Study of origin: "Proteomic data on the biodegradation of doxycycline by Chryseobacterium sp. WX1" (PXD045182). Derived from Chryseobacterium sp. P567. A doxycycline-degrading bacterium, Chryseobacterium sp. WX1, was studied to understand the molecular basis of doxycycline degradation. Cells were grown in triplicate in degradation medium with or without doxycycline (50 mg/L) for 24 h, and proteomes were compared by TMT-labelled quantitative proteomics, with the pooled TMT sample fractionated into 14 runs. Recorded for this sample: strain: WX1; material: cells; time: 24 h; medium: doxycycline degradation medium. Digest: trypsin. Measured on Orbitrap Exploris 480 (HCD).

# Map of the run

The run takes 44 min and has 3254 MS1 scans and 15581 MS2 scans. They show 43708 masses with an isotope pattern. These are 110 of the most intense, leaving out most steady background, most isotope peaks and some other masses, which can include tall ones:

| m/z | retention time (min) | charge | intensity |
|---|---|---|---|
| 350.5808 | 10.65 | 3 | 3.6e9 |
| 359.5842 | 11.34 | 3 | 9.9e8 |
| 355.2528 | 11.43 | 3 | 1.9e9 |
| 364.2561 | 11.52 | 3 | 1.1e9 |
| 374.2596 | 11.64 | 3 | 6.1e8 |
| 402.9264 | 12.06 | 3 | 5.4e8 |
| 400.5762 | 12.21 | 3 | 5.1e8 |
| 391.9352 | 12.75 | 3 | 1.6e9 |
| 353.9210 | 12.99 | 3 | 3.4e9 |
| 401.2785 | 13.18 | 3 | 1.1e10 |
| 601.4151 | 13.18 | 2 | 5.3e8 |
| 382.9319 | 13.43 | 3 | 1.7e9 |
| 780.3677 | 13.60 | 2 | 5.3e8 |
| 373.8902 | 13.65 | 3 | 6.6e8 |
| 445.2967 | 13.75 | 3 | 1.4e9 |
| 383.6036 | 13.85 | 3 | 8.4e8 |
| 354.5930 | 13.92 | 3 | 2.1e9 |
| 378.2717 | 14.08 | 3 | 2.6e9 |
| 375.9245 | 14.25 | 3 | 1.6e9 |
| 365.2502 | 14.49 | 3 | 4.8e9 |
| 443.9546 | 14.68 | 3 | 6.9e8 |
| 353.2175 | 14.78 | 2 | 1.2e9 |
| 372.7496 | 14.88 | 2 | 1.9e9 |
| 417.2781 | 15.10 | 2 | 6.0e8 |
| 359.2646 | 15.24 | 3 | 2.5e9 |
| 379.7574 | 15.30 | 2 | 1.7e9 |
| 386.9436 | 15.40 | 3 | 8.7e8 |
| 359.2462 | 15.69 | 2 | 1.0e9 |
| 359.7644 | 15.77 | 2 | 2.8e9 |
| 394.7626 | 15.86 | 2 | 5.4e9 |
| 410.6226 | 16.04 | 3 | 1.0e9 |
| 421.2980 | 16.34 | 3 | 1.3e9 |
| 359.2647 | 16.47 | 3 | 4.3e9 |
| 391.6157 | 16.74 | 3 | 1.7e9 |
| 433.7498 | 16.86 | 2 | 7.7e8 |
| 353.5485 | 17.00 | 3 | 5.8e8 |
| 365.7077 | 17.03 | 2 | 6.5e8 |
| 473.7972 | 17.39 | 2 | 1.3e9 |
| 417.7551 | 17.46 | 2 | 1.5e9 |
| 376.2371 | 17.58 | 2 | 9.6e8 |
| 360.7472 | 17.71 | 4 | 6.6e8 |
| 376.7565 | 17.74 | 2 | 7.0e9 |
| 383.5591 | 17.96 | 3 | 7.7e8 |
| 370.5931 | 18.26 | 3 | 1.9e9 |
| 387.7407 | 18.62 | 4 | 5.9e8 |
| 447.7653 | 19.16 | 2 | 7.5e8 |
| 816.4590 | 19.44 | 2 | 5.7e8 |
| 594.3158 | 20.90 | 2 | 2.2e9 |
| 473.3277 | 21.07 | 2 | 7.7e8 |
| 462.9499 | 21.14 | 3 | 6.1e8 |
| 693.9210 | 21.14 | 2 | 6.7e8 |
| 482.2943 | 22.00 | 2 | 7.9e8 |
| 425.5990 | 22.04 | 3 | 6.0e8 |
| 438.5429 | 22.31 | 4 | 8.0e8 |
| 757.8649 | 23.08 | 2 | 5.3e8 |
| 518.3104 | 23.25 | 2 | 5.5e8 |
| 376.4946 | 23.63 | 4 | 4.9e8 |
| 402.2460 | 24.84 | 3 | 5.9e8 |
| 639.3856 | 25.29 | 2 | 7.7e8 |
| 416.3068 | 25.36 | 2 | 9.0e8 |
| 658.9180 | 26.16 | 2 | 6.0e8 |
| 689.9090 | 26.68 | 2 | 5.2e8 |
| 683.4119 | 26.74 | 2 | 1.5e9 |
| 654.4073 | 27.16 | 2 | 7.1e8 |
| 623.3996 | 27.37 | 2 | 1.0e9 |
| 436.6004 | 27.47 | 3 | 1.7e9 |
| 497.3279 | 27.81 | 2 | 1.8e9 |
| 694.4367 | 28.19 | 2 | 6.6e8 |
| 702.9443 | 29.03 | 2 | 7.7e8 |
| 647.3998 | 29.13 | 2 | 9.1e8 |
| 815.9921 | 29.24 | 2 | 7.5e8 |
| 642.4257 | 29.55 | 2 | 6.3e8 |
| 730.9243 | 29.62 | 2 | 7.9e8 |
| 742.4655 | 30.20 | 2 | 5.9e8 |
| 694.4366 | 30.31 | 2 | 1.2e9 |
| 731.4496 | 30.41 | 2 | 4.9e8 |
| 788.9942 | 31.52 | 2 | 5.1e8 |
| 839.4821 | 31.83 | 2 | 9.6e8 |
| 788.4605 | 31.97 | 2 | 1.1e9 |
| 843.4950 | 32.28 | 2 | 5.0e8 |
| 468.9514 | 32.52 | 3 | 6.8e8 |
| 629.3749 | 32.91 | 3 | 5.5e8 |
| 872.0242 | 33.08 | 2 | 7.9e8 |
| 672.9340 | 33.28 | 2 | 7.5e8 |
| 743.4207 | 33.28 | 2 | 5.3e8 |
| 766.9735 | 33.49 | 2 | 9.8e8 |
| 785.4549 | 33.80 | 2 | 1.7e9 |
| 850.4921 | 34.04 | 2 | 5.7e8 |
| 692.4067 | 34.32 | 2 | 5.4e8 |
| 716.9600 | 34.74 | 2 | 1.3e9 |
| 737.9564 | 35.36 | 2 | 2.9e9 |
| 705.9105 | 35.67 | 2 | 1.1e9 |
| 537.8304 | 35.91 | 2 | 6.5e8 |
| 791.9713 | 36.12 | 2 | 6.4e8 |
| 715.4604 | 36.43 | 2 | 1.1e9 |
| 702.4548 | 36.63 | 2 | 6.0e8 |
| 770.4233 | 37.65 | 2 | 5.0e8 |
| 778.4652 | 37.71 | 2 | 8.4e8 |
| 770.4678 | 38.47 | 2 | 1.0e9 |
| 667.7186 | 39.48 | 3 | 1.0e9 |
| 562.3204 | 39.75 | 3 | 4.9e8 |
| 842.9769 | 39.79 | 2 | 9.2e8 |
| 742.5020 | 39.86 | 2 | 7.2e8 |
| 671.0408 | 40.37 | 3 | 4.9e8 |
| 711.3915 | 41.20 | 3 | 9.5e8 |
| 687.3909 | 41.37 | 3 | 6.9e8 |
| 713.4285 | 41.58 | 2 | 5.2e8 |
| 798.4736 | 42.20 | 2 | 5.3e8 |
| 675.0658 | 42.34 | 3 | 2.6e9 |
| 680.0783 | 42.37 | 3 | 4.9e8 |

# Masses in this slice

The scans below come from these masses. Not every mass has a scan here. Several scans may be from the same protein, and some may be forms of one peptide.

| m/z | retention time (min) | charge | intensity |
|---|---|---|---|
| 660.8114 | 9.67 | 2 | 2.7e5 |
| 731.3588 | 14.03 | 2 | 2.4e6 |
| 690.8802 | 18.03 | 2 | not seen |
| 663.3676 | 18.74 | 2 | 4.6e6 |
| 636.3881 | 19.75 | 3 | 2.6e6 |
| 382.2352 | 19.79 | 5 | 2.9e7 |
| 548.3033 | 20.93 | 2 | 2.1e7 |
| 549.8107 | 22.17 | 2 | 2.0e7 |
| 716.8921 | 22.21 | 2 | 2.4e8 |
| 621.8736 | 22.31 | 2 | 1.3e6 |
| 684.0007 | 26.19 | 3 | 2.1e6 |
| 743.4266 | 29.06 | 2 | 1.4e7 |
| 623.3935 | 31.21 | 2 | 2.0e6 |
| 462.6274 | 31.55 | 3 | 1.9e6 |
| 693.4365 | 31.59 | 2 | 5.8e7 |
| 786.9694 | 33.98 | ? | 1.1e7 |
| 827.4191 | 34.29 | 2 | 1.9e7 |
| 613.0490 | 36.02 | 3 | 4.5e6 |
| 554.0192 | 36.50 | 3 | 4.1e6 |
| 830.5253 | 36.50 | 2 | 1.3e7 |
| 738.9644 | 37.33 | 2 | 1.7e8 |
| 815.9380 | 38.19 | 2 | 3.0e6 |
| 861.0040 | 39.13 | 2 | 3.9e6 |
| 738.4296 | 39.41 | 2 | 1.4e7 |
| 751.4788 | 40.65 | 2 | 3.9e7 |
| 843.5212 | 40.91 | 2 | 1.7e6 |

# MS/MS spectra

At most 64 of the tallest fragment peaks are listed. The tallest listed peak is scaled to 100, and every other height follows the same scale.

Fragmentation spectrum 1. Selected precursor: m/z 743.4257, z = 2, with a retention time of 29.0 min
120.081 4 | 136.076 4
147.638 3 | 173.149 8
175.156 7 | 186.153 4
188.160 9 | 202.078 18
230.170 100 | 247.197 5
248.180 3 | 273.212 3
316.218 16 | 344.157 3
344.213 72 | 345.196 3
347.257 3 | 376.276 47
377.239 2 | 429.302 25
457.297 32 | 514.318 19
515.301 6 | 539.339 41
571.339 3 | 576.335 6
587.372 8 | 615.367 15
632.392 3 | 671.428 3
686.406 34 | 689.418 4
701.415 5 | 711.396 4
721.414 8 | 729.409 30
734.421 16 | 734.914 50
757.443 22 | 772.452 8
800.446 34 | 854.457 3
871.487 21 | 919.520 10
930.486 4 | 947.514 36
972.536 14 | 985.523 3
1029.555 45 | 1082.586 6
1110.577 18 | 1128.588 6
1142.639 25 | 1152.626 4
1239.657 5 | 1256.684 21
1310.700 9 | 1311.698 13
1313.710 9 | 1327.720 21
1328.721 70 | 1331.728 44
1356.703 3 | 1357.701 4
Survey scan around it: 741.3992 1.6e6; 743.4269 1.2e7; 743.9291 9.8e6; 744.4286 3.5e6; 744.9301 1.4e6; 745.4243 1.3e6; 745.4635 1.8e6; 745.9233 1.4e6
Match: [TMT6plex]-NLGTNAFYK[TMT6plex] [99%]
Peak assignments: 120.081 is immonium F; 136.076 is immonium Y; 230.170 is tag ion; 316.218 is a1; 344.157 is int GTNA; 344.213 is b1; 376.276 is y1; 429.302 is a2; 457.297 is b2; 514.318 is b3; 539.339 is y2; 587.372 is a4; 615.367 is b4; 686.406 is y3; 701.415 is a5; 711.396 is b5-H2O; 729.409 is b5; 734.421 is p-H2O^2+; 734.914 is p-NH3^2+; 757.443 is y4; 772.452 is a6; 800.446 is b6; 854.457 is y5-NH3; 871.487 is y5; 919.520 is a7; 930.486 is b7-NH3; 947.514 is b7; 972.536 is y6; 1029.555 is y7; 1082.586 is a8; 1110.577 is b8; 1142.639 is y8

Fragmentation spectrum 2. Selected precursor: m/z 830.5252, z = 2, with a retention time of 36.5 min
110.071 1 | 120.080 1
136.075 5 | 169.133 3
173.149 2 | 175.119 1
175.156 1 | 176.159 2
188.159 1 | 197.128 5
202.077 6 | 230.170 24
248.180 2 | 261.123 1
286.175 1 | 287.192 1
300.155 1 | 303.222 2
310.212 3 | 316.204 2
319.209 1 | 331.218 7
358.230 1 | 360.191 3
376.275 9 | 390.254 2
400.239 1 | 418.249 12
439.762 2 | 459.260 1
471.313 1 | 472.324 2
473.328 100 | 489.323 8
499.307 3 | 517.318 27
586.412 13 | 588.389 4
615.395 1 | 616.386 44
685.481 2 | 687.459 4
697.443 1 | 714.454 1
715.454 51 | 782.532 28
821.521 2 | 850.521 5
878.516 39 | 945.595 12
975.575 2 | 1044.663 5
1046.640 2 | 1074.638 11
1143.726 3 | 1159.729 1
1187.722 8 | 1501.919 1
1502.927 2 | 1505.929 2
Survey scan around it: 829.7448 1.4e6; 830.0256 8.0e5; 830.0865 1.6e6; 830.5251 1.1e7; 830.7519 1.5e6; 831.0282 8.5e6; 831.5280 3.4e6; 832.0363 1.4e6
Match: [TMT6plex]-TSVVVYPVIPK[TMT6plex] [99%]
Peak assignments: 136.075 is immonium Y; 169.133 is int PV-CO; 197.128 is int PV; 230.170 is tag ion; 261.123 is int YP; 286.175 is int SVV; 303.222 is a1; 310.212 is int PVI; 331.218 is b1; 360.191 is int VYP; 376.275 is y1; 390.254 is a2; 400.239 is b2-H2O; 418.249 is b2; 459.260 is int VVYP; 473.328 is y2; 489.323 is a3; 499.307 is b3-H2O; 517.318 is b3; 586.412 is y3; 588.389 is a4; 616.386 is b4; 685.481 is y4; 687.459 is a5; 697.443 is b5-H2O; 715.454 is b5; 782.532 is y5; 821.521 is p-H2O^2+; 850.521 is a6; 878.516 is b6; 945.595 is y6; 975.575 is b7; 1044.663 is y7; 1046.640 is a8; 1074.638 is b8; 1143.726 is y8; 1159.729 is a9; 1187.722 is b9

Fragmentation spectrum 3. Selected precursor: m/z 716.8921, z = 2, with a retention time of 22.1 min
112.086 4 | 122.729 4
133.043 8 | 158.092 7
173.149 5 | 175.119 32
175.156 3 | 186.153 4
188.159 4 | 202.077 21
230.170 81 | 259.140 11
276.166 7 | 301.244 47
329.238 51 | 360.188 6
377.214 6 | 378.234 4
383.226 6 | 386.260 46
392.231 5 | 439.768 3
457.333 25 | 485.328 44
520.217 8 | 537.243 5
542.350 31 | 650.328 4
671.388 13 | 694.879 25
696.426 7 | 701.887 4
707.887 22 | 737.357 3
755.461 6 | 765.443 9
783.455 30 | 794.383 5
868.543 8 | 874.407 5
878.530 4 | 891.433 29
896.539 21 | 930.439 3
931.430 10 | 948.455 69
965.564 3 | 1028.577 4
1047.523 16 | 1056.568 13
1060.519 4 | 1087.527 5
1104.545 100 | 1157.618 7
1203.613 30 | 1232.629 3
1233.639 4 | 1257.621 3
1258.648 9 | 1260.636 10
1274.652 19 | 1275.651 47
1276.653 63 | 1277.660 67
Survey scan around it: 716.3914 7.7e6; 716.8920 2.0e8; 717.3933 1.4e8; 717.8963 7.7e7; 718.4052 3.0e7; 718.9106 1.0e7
Match: [TMT6plex]-VGVGPGSIC[Carbamidomethyl]TTR [99%]
Peak assignments: 112.086 is immonium R-NH3; 133.043 is immonium C(cam); 158.092 is y1-NH3; 175.119 is y1; 230.170 is tag ion; 259.140 is y2-NH3; 276.166 is y2; 301.244 is a1; 329.238 is b1; 360.188 is y3-NH3; 377.214 is y3; 386.260 is b2; 457.333 is a3; 485.328 is b3; 520.217 is y4-NH3; 537.243 is y4; 542.350 is b4; 650.328 is y5; 696.426 is b6; 707.887 is p-H2O^2+; 737.357 is y6; 755.461 is a7; 765.443 is b7-H2O; 783.455 is b7; 794.383 is y7; 868.543 is a8; 874.407 is y8-NH3; 878.530 is b8-H2O; 891.433 is y8; 896.539 is b8; 930.439 is y9-H2O; 931.430 is y9-NH3; 948.455 is y9; 1028.577 is a9; 1047.523 is y10; 1056.568 is b9; 1087.527 is y11-NH3; 1104.545 is y11; 1157.618 is b10

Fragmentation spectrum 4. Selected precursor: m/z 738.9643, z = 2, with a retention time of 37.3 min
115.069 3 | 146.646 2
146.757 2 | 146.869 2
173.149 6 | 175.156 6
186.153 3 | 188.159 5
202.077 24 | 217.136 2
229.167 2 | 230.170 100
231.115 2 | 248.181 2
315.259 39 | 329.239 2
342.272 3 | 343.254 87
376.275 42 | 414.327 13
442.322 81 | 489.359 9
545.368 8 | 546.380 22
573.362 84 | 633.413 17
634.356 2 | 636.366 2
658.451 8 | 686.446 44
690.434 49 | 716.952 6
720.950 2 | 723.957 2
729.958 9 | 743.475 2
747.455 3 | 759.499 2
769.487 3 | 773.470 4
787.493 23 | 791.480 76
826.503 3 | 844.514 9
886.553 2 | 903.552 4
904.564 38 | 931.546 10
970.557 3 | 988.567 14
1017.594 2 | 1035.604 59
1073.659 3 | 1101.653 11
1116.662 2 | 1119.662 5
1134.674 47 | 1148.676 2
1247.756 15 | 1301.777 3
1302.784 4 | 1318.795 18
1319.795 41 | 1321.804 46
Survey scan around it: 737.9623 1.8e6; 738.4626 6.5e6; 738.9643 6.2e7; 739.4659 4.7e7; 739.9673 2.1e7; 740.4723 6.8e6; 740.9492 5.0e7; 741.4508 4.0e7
Match: [TMT6plex]-LVMITGSGLK[TMT6plex] [99%]
Peak assignments: 230.170 is tag ion; 231.115 is int VM; 315.259 is a1; 343.254 is b1; 376.275 is y1; 414.327 is a2; 442.322 is b2; 489.359 is y2; 545.368 is a3; 546.380 is y3; 573.362 is b3; 633.413 is y4; 658.451 is a4; 686.446 is b4; 690.434 is y5; 729.958 is p-H2O^2+; 759.499 is a5; 769.487 is b5-H2O; 773.470 is y6-H2O; 787.493 is b5; 791.480 is y6; 826.503 is b6-H2O; 844.514 is b6; 886.553 is y7-H2O; 903.552 is a7; 904.564 is y7; 931.546 is b7; 970.557 is b8-H2O; 988.567 is b8; 1017.594 is y8-H2O; 1035.604 is y8; 1073.659 is a9; 1101.653 is b9; 1116.662 is y9-H2O; 1134.674 is y9

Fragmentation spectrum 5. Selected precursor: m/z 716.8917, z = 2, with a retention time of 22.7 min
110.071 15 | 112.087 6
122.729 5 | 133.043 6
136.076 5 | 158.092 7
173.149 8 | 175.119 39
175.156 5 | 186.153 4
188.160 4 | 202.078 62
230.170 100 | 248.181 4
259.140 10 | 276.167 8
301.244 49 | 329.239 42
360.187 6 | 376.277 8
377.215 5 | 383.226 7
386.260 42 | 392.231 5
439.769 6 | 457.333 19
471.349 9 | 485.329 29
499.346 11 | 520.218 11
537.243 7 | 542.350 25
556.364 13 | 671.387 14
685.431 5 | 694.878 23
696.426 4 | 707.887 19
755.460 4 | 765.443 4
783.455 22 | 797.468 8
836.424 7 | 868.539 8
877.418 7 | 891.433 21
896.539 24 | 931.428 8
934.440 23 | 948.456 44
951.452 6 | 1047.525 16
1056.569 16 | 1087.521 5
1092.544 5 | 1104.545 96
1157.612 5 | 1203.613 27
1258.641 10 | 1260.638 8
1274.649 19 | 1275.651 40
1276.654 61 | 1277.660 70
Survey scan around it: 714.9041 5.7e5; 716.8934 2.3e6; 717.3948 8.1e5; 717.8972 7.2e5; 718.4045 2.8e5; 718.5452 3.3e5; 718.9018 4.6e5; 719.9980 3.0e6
The same precursor as scan 3. Shared peaks include scan 3's y1, y2, y3, y4, y8, y9, y10 and y11.
Match: [TMT6plex]-VGVGPGSIC[Carbamidomethyl]TTR [99%]
Peak assignments: 112.087 is immonium R-NH3; 133.043 is immonium C(cam); 158.092 is y1-NH3; 175.119 is y1; 230.170 is tag ion; 259.140 is y2-NH3; 276.167 is y2; 301.244 is a1; 329.239 is b1; 360.187 is y3-NH3; 377.215 is y3; 386.260 is b2; 457.333 is a3; 485.329 is b3; 520.218 is y4-NH3; 537.243 is y4; 542.350 is b4; 696.426 is b6; 707.887 is p-H2O^2+; 755.460 is a7; 765.443 is b7-H2O; 783.455 is b7; 868.539 is a8; 891.433 is y8; 896.539 is b8; 931.428 is y9-NH3; 948.456 is y9; 1047.525 is y10; 1056.569 is b9; 1087.521 is y11-NH3; 1104.545 is y11; 1157.612 is b10

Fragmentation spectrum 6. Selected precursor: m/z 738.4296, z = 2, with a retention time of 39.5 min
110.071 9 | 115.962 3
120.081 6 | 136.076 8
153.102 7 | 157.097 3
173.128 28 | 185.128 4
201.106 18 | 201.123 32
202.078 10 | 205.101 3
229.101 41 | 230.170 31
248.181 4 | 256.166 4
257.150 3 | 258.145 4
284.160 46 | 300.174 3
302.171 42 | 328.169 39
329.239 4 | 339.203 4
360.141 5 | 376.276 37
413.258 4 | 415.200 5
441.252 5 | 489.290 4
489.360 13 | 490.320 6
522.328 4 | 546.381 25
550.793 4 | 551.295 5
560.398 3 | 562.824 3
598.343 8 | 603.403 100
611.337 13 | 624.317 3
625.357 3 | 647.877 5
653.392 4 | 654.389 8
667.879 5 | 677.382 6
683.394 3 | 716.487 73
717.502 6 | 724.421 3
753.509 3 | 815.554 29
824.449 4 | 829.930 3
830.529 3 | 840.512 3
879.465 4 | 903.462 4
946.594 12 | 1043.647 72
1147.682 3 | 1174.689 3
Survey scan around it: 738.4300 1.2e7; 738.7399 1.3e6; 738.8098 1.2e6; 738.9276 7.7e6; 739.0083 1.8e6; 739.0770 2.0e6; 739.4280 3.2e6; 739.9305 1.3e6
Match: SLTMPMVIGGLK[TMT6plex] [99%]
Peak assignments: 173.128 is a2; 201.106 is int MP-CO; 201.123 is b2; 229.101 is int MP; 230.170 is tag ion; 284.160 is b3-H2O; 302.171 is b3; 328.169 is int PMV; 360.141 is int MPM; 376.276 is y1; 415.200 is b4-H2O; 441.252 is int PMVI; 489.360 is y2; 522.328 is y8^2+; 546.381 is y3; 603.403 is y4; 716.487 is y5; 815.554 is y6; 946.594 is y7; 1043.647 is y8; 1174.689 is y9

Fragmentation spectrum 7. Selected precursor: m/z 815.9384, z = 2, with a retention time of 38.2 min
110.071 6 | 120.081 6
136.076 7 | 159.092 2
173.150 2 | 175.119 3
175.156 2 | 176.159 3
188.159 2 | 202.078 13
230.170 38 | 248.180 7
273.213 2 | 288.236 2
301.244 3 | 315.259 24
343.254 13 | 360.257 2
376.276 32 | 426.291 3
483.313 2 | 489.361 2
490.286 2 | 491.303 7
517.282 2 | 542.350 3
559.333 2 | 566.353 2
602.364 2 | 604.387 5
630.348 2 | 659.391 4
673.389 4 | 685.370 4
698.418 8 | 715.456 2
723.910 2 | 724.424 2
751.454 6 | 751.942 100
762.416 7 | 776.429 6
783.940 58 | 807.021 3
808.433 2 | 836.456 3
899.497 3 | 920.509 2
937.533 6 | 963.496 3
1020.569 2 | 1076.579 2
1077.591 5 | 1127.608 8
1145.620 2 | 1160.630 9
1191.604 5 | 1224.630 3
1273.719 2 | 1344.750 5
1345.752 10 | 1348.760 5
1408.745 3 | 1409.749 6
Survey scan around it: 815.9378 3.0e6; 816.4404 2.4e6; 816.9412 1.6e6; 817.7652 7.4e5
Match: [TMT6plex]-IM[Oxidation]GM[Oxidation]WFIDK[TMT6plex] [90%]
Peak assignments: 120.081 is immonium F; 159.092 is immonium W; 230.170 is tag ion; 315.259 is a1; 343.254 is b1; 376.276 is y1; 426.291 is b2-CH4SO; 483.313 is b3-CH4SO; 490.286 is b2; 491.303 is y2; 604.387 is y3; 630.348 is b4-CH4SO; 751.454 is y4; 783.940 is p-CH4SO^2+; 920.509 is y5-NH3; 937.533 is y5; 963.496 is b6-CH4SO; 1020.569 is y6-CH4SO; 1076.579 is b7-CH4SO; 1077.591 is y7-CH4SO; 1191.604 is b8-CH4SO; 1224.630 is y8-CH4SO

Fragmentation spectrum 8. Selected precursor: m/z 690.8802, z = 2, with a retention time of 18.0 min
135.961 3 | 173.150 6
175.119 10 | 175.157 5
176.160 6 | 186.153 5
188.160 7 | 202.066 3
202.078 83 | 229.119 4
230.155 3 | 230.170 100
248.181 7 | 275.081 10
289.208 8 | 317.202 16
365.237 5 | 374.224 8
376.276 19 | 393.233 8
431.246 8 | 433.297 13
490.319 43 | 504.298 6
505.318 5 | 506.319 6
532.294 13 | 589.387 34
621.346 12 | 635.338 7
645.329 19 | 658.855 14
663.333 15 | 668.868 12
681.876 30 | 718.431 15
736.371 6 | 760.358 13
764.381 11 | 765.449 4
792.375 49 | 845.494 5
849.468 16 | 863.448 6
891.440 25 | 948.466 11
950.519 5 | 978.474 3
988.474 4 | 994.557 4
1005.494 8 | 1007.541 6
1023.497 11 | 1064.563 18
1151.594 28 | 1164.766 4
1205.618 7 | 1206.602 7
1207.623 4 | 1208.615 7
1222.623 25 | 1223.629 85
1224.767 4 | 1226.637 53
Match: [TMT6plex]-SGGTMEVGGK[TMT6plex] [99%]
Peak assignments: 230.170 is tag ion; 289.208 is a1; 317.202 is b1; 374.224 is b2; 376.276 is y1; 431.246 is b3; 433.297 is y2; 490.319 is y3; 504.298 is a4; 532.294 is b4; 589.387 is y4; 635.338 is a5; 645.329 is b5-H2O; 663.333 is b5; 681.876 is p-H2O^2+; 718.431 is y5; 764.381 is a6; 792.375 is b6; 849.468 is y6; 863.448 is a7; 891.440 is b7; 948.466 is b8; 950.519 is y7; 1005.494 is b9; 1007.541 is y8; 1064.563 is y9

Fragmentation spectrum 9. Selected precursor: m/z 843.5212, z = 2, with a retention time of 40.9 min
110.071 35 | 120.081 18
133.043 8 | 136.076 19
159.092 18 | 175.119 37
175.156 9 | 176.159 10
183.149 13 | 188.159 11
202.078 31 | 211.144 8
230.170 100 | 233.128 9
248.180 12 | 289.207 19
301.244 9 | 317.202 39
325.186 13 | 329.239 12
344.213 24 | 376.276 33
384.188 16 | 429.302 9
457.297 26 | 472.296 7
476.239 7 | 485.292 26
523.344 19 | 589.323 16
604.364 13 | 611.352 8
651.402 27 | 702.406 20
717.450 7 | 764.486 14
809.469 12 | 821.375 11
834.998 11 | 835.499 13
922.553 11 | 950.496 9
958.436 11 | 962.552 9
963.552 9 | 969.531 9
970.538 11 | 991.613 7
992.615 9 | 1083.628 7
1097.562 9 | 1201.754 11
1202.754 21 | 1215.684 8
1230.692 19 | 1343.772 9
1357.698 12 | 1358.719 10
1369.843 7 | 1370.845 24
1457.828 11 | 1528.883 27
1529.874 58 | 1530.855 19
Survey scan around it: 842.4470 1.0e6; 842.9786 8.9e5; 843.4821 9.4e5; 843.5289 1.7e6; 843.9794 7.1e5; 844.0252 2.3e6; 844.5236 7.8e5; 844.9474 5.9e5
Match: [TMT6plex]-SPAPINLIQFK[TMT6plex] [99%]
Peak assignments: 120.081 is immonium F; 230.170 is tag ion; 289.207 is a1; 317.202 is b1; 325.186 is int PIN; 376.276 is y1; 457.297 is a3; 485.292 is b3; 523.344 is y2; 651.402 is y3; 764.486 is y4; 809.469 is b6; 922.553 is b7; 991.613 is y6; 992.615 is y6 isotope; 1201.754 is y8; 1369.843 is y10

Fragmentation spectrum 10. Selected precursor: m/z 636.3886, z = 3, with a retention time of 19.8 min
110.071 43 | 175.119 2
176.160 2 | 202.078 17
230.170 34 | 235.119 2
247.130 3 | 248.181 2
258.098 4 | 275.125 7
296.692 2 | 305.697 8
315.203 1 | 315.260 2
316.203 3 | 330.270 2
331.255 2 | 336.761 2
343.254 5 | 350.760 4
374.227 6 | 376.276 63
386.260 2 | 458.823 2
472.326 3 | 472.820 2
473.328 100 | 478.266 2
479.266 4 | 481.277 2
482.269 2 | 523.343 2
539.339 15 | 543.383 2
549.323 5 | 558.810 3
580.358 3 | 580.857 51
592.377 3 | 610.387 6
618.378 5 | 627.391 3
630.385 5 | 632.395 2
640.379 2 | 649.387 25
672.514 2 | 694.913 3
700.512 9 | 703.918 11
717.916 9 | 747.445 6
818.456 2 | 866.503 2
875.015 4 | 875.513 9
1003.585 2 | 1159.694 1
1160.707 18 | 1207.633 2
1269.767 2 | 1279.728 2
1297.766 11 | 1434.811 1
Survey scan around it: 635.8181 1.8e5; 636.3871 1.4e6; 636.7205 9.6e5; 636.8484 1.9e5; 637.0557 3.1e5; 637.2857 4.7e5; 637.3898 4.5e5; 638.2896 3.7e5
Match: [TMT6plex]-LK[TMT6plex]PFTDHHPK[TMT6plex] [99%]
Peak assignments: 110.071 is immonium H; 230.170 is tag ion; 235.119 is int HP; 247.130 is int HH-CO; 275.125 is int HH; 305.697 is y3^2+; 315.260 is a1; 343.254 is b1; 350.760 is b2^2+; 374.227 is y4^2+; 376.276 is y1; 472.820 is b4^2+; 473.328 is y2; 523.343 is b5^2+; 580.857 is b6^2+; 592.377 is y3-H2O; 610.387 is y3; 630.385 is p-H2O^3+; 640.379 is b7-H2O^2+; 649.387 is b7^2+; 672.514 is a2; 700.512 is b2; 717.916 is b8^2+; 747.445 is y4; 1160.707 is b6; 1207.633 is y8; 1269.767 is a7; 1297.766 is b7

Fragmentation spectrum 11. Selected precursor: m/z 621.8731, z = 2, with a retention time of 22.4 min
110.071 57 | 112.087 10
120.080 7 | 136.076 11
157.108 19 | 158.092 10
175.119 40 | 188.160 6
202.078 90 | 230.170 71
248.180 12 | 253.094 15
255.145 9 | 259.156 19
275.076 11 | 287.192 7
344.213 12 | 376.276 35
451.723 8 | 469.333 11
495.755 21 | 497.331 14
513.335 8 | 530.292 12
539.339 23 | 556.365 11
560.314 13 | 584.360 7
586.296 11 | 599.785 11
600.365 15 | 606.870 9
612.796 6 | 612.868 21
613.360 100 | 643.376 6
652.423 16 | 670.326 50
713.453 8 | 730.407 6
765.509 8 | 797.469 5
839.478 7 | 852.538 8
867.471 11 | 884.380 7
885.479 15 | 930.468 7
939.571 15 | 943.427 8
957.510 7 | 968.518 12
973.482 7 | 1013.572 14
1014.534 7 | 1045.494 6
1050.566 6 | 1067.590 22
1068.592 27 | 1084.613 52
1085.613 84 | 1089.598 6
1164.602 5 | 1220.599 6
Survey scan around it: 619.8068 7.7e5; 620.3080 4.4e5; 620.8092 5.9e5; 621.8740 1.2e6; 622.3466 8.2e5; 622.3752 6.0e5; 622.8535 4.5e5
Match: RFSSIIYK[TMT6plex] [95%]
Peak assignments: 112.087 is immonium R-NH3; 120.080 is immonium F; 136.076 is immonium Y; 230.170 is tag ion; 376.276 is y1; 539.339 is y2; 612.868 is p-H2O^2+; 613.360 is p-NH3^2+; 652.423 is y3; 765.509 is y4; 839.478 is a7; 852.538 is y5; 867.471 is b7; 939.571 is y6

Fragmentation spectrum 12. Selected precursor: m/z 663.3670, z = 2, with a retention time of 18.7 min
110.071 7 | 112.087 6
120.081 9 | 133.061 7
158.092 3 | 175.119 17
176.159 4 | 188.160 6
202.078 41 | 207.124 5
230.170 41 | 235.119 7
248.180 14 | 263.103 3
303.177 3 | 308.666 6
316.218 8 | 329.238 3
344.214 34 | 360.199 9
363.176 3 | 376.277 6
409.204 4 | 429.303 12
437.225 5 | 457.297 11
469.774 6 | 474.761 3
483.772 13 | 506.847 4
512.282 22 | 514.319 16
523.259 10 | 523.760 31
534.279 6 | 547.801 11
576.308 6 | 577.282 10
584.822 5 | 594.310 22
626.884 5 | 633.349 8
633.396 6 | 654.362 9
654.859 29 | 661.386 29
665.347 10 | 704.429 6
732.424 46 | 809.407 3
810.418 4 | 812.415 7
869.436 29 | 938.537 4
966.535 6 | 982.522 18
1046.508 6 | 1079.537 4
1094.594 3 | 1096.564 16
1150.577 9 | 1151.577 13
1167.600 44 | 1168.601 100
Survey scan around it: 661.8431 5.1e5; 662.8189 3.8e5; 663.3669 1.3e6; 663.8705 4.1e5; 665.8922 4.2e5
Match: [TMT6plex]-NLGFAPHGAGR [99%]
Peak assignments: 110.071 is immonium H; 112.087 is immonium R-NH3; 120.081 is immonium F; 158.092 is y1-NH3; 175.119 is y1; 207.124 is int PH-CO; 230.170 is tag ion; 235.119 is int PH; 303.177 is y3; 316.218 is a1; 344.214 is b1; 360.199 is y4; 363.176 is int APHG; 429.303 is a2; 457.297 is b2; 474.761 is b7-H2O^2+; 483.772 is b7^2+; 512.282 is b8^2+; 514.319 is b3; 547.801 is b9^2+; 576.308 is b10^2+; 577.282 is y6-NH3; 594.310 is y6; 633.396 is a4; 654.362 is p-H2O^2+; 654.859 is p-NH3^2+; 661.386 is b4; 665.347 is y7; 704.429 is a5; 732.424 is b5; 812.415 is y8; 869.436 is y9; 938.537 is a7; 966.535 is b7; 982.522 is y10; 1094.594 is b9

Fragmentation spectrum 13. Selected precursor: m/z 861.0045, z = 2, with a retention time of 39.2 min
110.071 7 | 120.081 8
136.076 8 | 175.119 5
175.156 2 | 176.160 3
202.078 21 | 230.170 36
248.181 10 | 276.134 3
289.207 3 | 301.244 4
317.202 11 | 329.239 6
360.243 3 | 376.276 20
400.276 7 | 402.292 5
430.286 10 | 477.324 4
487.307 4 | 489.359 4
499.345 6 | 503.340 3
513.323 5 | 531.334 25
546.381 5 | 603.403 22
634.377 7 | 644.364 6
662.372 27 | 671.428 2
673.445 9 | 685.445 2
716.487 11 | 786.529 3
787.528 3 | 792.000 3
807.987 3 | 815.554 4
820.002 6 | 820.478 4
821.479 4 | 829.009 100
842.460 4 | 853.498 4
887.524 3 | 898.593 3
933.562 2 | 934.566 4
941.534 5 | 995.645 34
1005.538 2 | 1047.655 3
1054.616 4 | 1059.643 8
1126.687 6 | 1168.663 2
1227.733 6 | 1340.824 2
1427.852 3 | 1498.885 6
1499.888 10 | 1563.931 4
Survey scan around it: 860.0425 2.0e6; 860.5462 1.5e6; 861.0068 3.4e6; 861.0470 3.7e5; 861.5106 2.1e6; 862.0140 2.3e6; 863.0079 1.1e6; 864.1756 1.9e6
Against scan 6, this peptide measures about 245.15 Da heavier. Recurring here: that scan's y1, y2, y3, y4, y5 and y6.
Match: [TMT6plex]-SLTMPM[Oxidation]VIGGLK[TMT6plex] [99%]
Peak assignments: 230.170 is tag ion; 289.207 is a1; 317.202 is b1; 376.276 is y1; 402.292 is a2; 430.286 is b2; 489.359 is y2; 503.340 is a3; 513.323 is b3-H2O; 531.334 is b3; 546.381 is y3; 603.403 is y4; 634.377 is a4; 644.364 is b4-H2O; 662.372 is b4; 716.487 is y5; 815.554 is y6; 829.009 is p-CH4SO^2+; 842.460 is b6-CH4SO; 898.593 is y7-CH4SO; 941.534 is b7-CH4SO; 995.645 is y8-CH4SO; 1005.538 is b7; 1054.616 is b8-CH4SO; 1059.643 is y8; 1126.687 is y9-CH4SO; 1168.663 is b10-CH4SO; 1227.733 is y10-CH4SO; 1340.824 is y11-CH4SO

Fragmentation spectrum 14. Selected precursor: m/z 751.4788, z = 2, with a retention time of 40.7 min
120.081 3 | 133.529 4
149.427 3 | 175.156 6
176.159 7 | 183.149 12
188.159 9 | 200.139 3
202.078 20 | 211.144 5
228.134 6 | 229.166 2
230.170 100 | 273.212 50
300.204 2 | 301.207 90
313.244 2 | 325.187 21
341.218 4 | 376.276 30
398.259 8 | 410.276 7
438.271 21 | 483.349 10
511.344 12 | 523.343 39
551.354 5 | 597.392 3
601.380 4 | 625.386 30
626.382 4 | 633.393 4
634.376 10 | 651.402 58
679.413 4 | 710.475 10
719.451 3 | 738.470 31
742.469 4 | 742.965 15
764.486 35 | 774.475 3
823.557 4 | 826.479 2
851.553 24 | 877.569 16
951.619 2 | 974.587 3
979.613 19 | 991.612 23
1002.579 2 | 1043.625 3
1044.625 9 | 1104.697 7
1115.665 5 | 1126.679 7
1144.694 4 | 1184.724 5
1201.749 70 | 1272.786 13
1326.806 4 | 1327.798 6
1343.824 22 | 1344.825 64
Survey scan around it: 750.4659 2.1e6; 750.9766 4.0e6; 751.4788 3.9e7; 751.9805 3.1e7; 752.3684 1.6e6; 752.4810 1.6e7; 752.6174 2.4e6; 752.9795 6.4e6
Relative to scan 9, this peptide measures about 184.08 Da lighter. Shared peaks include scan 9's y1, y2, y3, y4, y6 and y8. Moved by the same mass: that scan's b3 to 301.207 (b1 here), b6 to 625.386 (b4 here), b7 to 738.470 (b5 here).
Match: [TMT6plex]-APINLIQFK[TMT6plex] [99%]
Peak assignments: 120.081 is immonium F; 183.149 is int PI-CO; 200.139 is int IN-CO; 211.144 is int PI; 228.134 is int IN; 230.170 is tag ion; 273.212 is a1; 301.207 is b1; 325.187 is int PIN; 341.218 is int INL; 376.276 is y1; 398.259 is b2; 438.271 is int PINL; 483.349 is a3; 511.344 is b3; 523.343 is y2; 551.354 is int PINLI; 597.392 is a4; 601.380 is y8^2+; 625.386 is b4; 633.393 is y3-H2O; 634.376 is y3-NH3; 651.402 is y3; 679.413 is int PINLIQ; 710.475 is a5; 738.470 is b5; 742.469 is p-H2O^2+; 742.965 is p-NH3^2+; 764.486 is y4; 823.557 is a6; 851.553 is b6; 877.569 is y5; 951.619 is a7; 974.587 is y6-NH3; 979.613 is b7; 991.612 is y6; 1104.697 is y7; 1126.679 is b8; 1184.724 is y8-NH3; 1201.749 is y8

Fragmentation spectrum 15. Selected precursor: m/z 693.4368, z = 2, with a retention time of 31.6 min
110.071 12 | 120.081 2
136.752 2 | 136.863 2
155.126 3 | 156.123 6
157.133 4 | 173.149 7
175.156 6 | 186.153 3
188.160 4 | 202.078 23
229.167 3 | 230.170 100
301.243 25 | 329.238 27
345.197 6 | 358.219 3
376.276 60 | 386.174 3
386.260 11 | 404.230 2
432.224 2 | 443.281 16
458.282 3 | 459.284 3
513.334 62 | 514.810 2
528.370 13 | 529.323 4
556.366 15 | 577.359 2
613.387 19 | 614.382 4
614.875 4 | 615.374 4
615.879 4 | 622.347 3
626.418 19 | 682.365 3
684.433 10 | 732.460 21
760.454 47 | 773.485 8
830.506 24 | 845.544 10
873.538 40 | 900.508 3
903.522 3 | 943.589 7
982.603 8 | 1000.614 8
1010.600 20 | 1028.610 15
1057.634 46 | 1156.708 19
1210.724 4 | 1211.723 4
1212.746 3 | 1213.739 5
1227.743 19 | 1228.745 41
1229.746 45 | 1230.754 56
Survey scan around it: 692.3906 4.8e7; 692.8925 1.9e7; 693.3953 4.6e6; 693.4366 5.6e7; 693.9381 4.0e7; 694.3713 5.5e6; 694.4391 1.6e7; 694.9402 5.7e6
Match: [TMT6plex]-VGGLGFIHK[TMT6plex] [99%]
Peak assignments: 110.071 is immonium H; 120.081 is immonium F; 230.170 is tag ion; 301.243 is a1; 329.238 is b1; 376.276 is y1; 386.260 is b2; 443.281 is b3; 513.334 is y2; 528.370 is a4; 529.323 is y8^2+; 556.366 is b4; 613.387 is b5; 626.418 is y3; 684.433 is p-H2O^2+; 732.460 is a6; 760.454 is b6; 773.485 is y4; 830.506 is y5; 845.544 is a7; 873.538 is b7; 943.589 is y6; 982.603 is a8; 1000.614 is y7; 1010.600 is b8; 1057.634 is y8

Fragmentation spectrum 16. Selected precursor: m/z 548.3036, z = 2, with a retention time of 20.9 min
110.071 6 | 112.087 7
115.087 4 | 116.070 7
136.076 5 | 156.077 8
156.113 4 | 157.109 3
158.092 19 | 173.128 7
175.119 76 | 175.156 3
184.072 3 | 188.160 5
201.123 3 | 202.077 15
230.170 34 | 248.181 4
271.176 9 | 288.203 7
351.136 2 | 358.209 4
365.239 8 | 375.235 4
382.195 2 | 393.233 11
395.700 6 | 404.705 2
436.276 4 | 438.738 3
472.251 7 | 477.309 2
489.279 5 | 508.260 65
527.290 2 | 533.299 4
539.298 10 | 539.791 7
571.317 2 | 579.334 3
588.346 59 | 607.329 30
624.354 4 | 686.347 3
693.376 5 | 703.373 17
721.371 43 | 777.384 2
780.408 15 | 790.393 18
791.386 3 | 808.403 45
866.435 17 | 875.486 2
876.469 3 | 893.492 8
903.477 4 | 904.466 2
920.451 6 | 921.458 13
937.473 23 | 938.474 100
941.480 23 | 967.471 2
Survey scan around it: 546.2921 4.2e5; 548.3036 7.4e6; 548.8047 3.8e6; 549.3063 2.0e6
Match: [TMT6plex]-YDVNSLR [50%]; [TMT6plex]-YDVNSIR [50%]
Leucine and isoleucine cannot be told apart here.
Peak assignments (first sequence): 112.087 is immonium R-NH3; 136.076 is immonium Y; 157.109 is y1-H2O; 158.092 is y1-NH3; 173.128 is int SL-CO; 175.119 is y1; 201.123 is int SL; 230.170 is tag ion; 271.176 is y2-NH3; 288.203 is y2; 358.209 is y3-NH3; 365.239 is a1; 375.235 is y3; 393.233 is b1; 472.251 is y4-NH3; 489.279 is y4; 508.260 is b2; 539.298 is p-H2O^2+; 539.791 is p-NH3^2+; 571.317 is y5-NH3; 579.334 is a3; 588.346 is y5; 607.329 is b3; 686.347 is y6-NH3; 693.376 is a4; 703.373 is y6; 721.371 is b4; 780.408 is a5; 790.393 is b5-H2O; 808.403 is b5; 903.477 is b6-H2O; 904.466 is b6-NH3

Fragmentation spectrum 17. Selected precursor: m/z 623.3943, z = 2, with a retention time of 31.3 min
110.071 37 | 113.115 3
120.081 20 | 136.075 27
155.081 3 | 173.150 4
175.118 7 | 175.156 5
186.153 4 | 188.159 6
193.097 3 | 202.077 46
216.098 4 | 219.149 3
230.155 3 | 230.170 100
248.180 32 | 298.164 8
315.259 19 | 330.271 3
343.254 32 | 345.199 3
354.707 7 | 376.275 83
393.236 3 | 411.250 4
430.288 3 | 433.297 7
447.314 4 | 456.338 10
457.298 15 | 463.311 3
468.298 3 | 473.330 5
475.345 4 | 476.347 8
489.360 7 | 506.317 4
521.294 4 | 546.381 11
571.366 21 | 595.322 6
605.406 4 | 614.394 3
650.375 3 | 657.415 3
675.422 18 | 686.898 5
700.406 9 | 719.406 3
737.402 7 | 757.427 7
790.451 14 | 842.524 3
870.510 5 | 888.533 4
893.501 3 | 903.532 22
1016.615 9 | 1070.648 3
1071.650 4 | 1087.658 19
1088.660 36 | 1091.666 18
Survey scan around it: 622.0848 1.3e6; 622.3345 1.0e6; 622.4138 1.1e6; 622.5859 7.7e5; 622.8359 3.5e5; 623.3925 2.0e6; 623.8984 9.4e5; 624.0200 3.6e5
Match: [TMT6plex]-LIDEGLK[TMT6plex] [45%]; [TMT6plex]-LLDEGLK[TMT6plex] [45%]
Leucine and isoleucine cannot be told apart here.
Peak assignments (first sequence): 230.170 is tag ion; 315.259 is a1; 343.254 is b1; 376.275 is y1; 456.338 is b2; 489.360 is y2; 546.381 is y3; 571.366 is b3; 614.394 is p-H2O^2+; 657.415 is y4-H2O; 675.422 is y4; 700.406 is b4; 757.427 is b5; 790.451 is y5; 870.510 is b6; 903.532 is y6

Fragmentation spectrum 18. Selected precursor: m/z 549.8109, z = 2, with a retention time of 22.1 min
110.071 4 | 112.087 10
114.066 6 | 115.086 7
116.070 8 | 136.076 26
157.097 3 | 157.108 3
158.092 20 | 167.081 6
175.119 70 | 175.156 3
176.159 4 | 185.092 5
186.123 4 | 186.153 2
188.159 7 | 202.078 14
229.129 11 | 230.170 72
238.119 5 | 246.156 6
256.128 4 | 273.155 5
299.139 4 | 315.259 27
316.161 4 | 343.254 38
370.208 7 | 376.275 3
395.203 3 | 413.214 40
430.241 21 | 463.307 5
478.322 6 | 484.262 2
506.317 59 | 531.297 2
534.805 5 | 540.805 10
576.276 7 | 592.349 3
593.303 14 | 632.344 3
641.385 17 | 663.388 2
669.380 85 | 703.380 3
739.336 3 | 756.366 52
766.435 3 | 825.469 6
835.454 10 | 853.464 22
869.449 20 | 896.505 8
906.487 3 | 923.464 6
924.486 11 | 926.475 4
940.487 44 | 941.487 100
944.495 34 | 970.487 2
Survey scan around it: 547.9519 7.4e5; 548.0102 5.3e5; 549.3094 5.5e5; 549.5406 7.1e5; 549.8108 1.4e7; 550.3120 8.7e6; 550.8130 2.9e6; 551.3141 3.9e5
Match: [TMT6plex]-IYYPSAR [99%]
Peak assignments: 112.087 is immonium R-NH3; 136.076 is immonium Y; 157.097 is int PS-CO; 157.108 is y1-H2O; 158.092 is y1-NH3; 167.081 is int PS-H2O; 175.119 is y1; 185.092 is int PS; 229.129 is y2-NH3; 230.170 is tag ion; 238.119 is int PSA-H2O; 246.156 is y2; 256.128 is int PSA; 315.259 is a1; 316.161 is y3-NH3; 343.254 is b1; 413.214 is y4-NH3; 430.241 is y4; 478.322 is a2; 506.317 is b2; 540.805 is p-H2O^2+; 576.276 is y5-NH3; 593.303 is y5; 641.385 is a3; 669.380 is b3; 739.336 is y6-NH3; 756.366 is y6; 766.435 is b4; 825.469 is a5; 835.454 is b5-H2O; 853.464 is b5; 906.487 is b6-H2O

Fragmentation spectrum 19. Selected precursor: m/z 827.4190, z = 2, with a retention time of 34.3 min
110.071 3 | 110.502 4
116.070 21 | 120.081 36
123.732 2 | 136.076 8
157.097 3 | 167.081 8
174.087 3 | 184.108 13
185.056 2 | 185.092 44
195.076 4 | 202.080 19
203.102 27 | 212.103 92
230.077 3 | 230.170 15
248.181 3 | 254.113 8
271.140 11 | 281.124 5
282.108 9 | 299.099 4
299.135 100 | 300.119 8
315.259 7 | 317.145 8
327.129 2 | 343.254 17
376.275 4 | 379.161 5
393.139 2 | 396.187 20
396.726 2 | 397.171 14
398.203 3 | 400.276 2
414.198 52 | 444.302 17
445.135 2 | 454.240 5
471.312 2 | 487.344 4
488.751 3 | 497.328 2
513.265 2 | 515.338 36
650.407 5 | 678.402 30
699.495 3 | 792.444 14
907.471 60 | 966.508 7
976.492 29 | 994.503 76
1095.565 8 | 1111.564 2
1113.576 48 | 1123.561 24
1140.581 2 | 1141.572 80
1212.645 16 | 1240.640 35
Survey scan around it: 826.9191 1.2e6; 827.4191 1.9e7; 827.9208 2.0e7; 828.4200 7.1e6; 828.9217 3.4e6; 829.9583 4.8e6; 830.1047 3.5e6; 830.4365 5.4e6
Match: [TMT6plex]-ITAYNDSFVPNSP [99%]
Peak assignments: 116.070 is y1; 120.081 is immonium F; 136.076 is immonium Y; 184.108 is int PN-CO; 185.092 is y2-H2O; 203.102 is y2; 212.103 is int PN; 230.077 is int ND; 230.170 is tag ion; 299.135 is y3-H2O; 300.119 is y3-NH3; 315.259 is a1; 317.145 is y3; 343.254 is b1; 393.139 is int YND; 396.187 is y4-H2O; 397.171 is y4-NH3; 398.203 is int VPNS; 414.198 is y4; 444.302 is b2; 487.344 is a3; 497.328 is b3-H2O; 513.265 is y5; 515.338 is b3; 650.407 is a4; 678.402 is b4; 792.444 is b5; 907.471 is b6; 966.508 is a7; 976.492 is b7-H2O; 994.503 is b7; 1113.576 is a8; 1123.561 is b8-H2O; 1141.572 is b8; 1212.645 is a9; 1240.640 is b9

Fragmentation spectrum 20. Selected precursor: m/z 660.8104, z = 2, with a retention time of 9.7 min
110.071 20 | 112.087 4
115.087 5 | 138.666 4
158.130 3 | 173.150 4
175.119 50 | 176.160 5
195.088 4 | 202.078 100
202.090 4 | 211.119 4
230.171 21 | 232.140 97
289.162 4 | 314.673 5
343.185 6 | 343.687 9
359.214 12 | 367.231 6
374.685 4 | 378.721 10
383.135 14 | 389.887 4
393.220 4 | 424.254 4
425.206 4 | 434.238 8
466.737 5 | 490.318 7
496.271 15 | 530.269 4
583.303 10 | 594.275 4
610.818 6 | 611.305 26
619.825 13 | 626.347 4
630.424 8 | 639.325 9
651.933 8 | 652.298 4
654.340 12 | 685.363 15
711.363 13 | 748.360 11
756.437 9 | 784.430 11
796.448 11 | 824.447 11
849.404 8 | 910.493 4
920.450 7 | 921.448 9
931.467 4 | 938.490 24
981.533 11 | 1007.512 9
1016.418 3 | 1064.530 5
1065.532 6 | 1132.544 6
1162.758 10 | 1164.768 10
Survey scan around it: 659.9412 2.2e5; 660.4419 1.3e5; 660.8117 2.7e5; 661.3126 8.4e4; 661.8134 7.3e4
Match: unidentified

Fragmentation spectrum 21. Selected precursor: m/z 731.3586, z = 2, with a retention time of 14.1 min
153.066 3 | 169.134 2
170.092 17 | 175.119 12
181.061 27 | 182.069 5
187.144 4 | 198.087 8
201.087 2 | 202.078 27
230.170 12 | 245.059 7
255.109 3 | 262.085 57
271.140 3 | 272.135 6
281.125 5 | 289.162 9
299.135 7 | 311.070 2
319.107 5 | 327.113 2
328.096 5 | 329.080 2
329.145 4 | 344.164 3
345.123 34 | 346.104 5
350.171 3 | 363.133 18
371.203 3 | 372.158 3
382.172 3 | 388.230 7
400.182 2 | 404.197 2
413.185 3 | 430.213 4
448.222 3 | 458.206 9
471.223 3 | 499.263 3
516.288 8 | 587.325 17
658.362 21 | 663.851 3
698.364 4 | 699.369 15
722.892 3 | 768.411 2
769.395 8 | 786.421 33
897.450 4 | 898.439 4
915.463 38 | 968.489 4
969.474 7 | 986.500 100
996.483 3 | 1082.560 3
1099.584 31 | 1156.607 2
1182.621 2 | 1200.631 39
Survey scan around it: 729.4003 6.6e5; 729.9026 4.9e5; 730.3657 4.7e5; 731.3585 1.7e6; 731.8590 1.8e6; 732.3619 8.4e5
Match: NM[Oxidation]TIAEQAAQVNR [99%]
Peak assignments: 175.119 is y1; 198.087 is b2-CH4SO; 201.087 is int AE; 245.059 is b2-NH3; 262.085 is b2; 271.140 is int QAA; 272.135 is y2-NH3; 289.162 is y2; 299.135 is b3-CH4SO; 329.145 is int AEQ; 345.123 is b3-H2O; 346.104 is b3-NH3; 363.133 is b3; 371.203 is y3-NH3; 388.230 is y3; 400.182 is int AEQA; 458.206 is b4-H2O; 499.263 is y4-NH3; 516.288 is y4; 587.325 is y5; 658.362 is y6; 769.395 is y7-NH3; 786.421 is y7; 897.450 is y8-H2O; 898.439 is y8-NH3; 915.463 is y8; 968.489 is y9-H2O; 969.474 is y9-NH3; 986.500 is y9; 1082.560 is y10-NH3; 1099.584 is y10; 1182.621 is y11-H2O; 1200.631 is y11

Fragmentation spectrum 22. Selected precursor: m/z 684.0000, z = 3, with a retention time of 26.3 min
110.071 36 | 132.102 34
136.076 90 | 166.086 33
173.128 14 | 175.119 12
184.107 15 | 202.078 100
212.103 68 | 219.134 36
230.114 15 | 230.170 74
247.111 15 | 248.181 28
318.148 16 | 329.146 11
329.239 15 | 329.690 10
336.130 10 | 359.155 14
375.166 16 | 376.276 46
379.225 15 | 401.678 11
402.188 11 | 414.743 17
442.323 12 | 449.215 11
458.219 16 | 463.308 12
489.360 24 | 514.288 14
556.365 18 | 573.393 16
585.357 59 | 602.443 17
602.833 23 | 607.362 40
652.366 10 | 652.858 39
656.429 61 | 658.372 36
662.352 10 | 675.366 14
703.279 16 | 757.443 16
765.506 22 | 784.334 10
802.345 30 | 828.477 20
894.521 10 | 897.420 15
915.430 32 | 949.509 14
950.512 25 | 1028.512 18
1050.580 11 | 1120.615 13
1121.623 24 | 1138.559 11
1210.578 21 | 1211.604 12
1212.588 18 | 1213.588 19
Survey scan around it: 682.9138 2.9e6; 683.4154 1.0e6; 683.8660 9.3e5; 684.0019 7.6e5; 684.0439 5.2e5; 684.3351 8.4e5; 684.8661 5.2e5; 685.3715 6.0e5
Match: ESHPHDVIITQEAPNYSL [90%]
Peak assignments: 110.071 is immonium H; 132.102 is y1; 136.076 is immonium Y; 219.134 is y2; 329.146 is int QEA; 336.130 is b3-H2O; 359.155 is int TQE; 375.166 is int PNY; 401.678 is b7^2+; 449.215 is b8-H2O^2+; 458.219 is b8^2+; 703.279 is b6; 784.334 is b7-H2O; 802.345 is b7; 897.420 is b8-H2O; 915.430 is b8; 1028.512 is b9

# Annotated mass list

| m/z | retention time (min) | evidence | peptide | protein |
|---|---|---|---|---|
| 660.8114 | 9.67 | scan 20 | not assigned | - |
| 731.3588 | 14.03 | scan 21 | NM[Oxidation]TIAEQAAQVNR | guaB |
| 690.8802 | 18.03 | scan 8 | [TMT6plex]-SGGTMEVGGK[TMT6plex] | TonB-dependent receptor (A0A411DKL4) |
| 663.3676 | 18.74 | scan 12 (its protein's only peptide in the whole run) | [TMT6plex]-NLGFAPHGAGR | 3'-phosphate/5'-hydroxy nucleic acid ligase (A0A411DQJ7) (rests on one peptide) |
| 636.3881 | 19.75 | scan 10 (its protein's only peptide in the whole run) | [TMT6plex]-LK[TMT6plex]PFTDHHPK[TMT6plex] | Nucleotidyltransferase family protein (A0AAD1DWH6) (rests on one peptide) |
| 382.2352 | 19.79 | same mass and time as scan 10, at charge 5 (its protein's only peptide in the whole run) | [TMT6plex]-LK[TMT6plex]PFTDHHPK[TMT6plex] | Nucleotidyltransferase family protein (A0AAD1DWH6) (rests on one peptide) |
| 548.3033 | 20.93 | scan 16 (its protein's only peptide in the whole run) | [TMT6plex]-YDVNSLR (I or L uncertain) | Carboxypeptidase-like regulatory domain-containing protein (A0A411DHV3) (rests on one peptide) |
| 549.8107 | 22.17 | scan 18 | [TMT6plex]-IYYPSAR | gldN |
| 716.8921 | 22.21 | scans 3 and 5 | [TMT6plex]-VGVGPGSIC[Carbamidomethyl]TTR | guaB |
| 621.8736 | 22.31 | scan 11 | RFSSIIYK[TMT6plex] | gldN |
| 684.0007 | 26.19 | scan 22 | ESHPHDVIITQEAPNYSL | guaB |
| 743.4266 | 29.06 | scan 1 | [TMT6plex]-NLGTNAFYK[TMT6plex] | TonB-dependent receptor (A0A411DKL4) |
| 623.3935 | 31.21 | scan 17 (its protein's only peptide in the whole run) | [TMT6plex]-LIDEGLK[TMT6plex] (I or L uncertain) | Glycosyltransferase (A0A411DR49) (rests on one peptide) |
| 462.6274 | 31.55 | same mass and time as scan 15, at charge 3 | [TMT6plex]-VGGLGFIHK[TMT6plex] | guaB |
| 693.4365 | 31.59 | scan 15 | [TMT6plex]-VGGLGFIHK[TMT6plex] | guaB |
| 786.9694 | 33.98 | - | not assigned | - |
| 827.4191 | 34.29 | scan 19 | [TMT6plex]-ITAYNDSFVPNSP | Uncharacterized protein (A0A1Z3W520) |
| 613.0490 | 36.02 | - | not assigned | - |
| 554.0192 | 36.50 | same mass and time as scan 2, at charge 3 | [TMT6plex]-TSVVVYPVIPK[TMT6plex] | Pyridoxal phosphate-dependent aminotransferase family protein (A0A411DMY8) |
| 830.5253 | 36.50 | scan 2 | [TMT6plex]-TSVVVYPVIPK[TMT6plex] | Pyridoxal phosphate-dependent aminotransferase family protein (A0A411DMY8) |
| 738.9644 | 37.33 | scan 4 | [TMT6plex]-LVMITGSGLK[TMT6plex] | guaB |
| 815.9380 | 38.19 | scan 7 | [TMT6plex]-IM[Oxidation]GM[Oxidation]WFIDK[TMT6plex] | a variant or close relative of gldN |
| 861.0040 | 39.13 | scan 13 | [TMT6plex]-SLTMPM[Oxidation]VIGGLK[TMT6plex] | Pyridoxal phosphate-dependent aminotransferase family protein (A0A411DMY8) |
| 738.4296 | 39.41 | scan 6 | SLTMPMVIGGLK[TMT6plex] | Pyridoxal phosphate-dependent aminotransferase family protein (A0A411DMY8) |
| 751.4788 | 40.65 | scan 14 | [TMT6plex]-APINLIQFK[TMT6plex] | Uncharacterized protein (A0A1Z3W520) |
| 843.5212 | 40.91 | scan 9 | [TMT6plex]-SPAPINLIQFK[TMT6plex] | Uncharacterized protein (A0A1Z3W520) |

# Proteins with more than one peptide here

- Scans 1 and 8: 2 peptides of TonB-dependent receptor (EU348_06805, A0A411DKL4, Chryseobacterium indologenes). These scans cover residues 287-295 and 361-370 of its 728 residues.
- Scans 2, 6 and 13: 2 peptides of Pyridoxal phosphate-dependent aminotransferase family protein (EU348_11290, A0A411DMY8, Chryseobacterium indologenes). These scans cover residues 281-292 and 359-369 of its 424 residues.
- Scans 3, 4, 5, 15, 21 and 22: 5 peptides of Inosine-5'-monophosphate dehydrogenase (guaB, A0A411DHV2, Chryseobacterium indologenes). These scans cover residues 67-88, 299-310 and 459-486 of its 486 residues.
- Scans 7, 11 and 18: 3 peptides of Gliding motility protein GldN (gldN, A0A411DPY1, Chryseobacterium indologenes) or of its close relatives.
- Scans 9, 14 and 19: 3 peptides of Uncharacterized protein (EG352_12305, A0A1Z3W520, Chryseobacterium indologenes). These scans cover residues 70-91 of its 205 residues.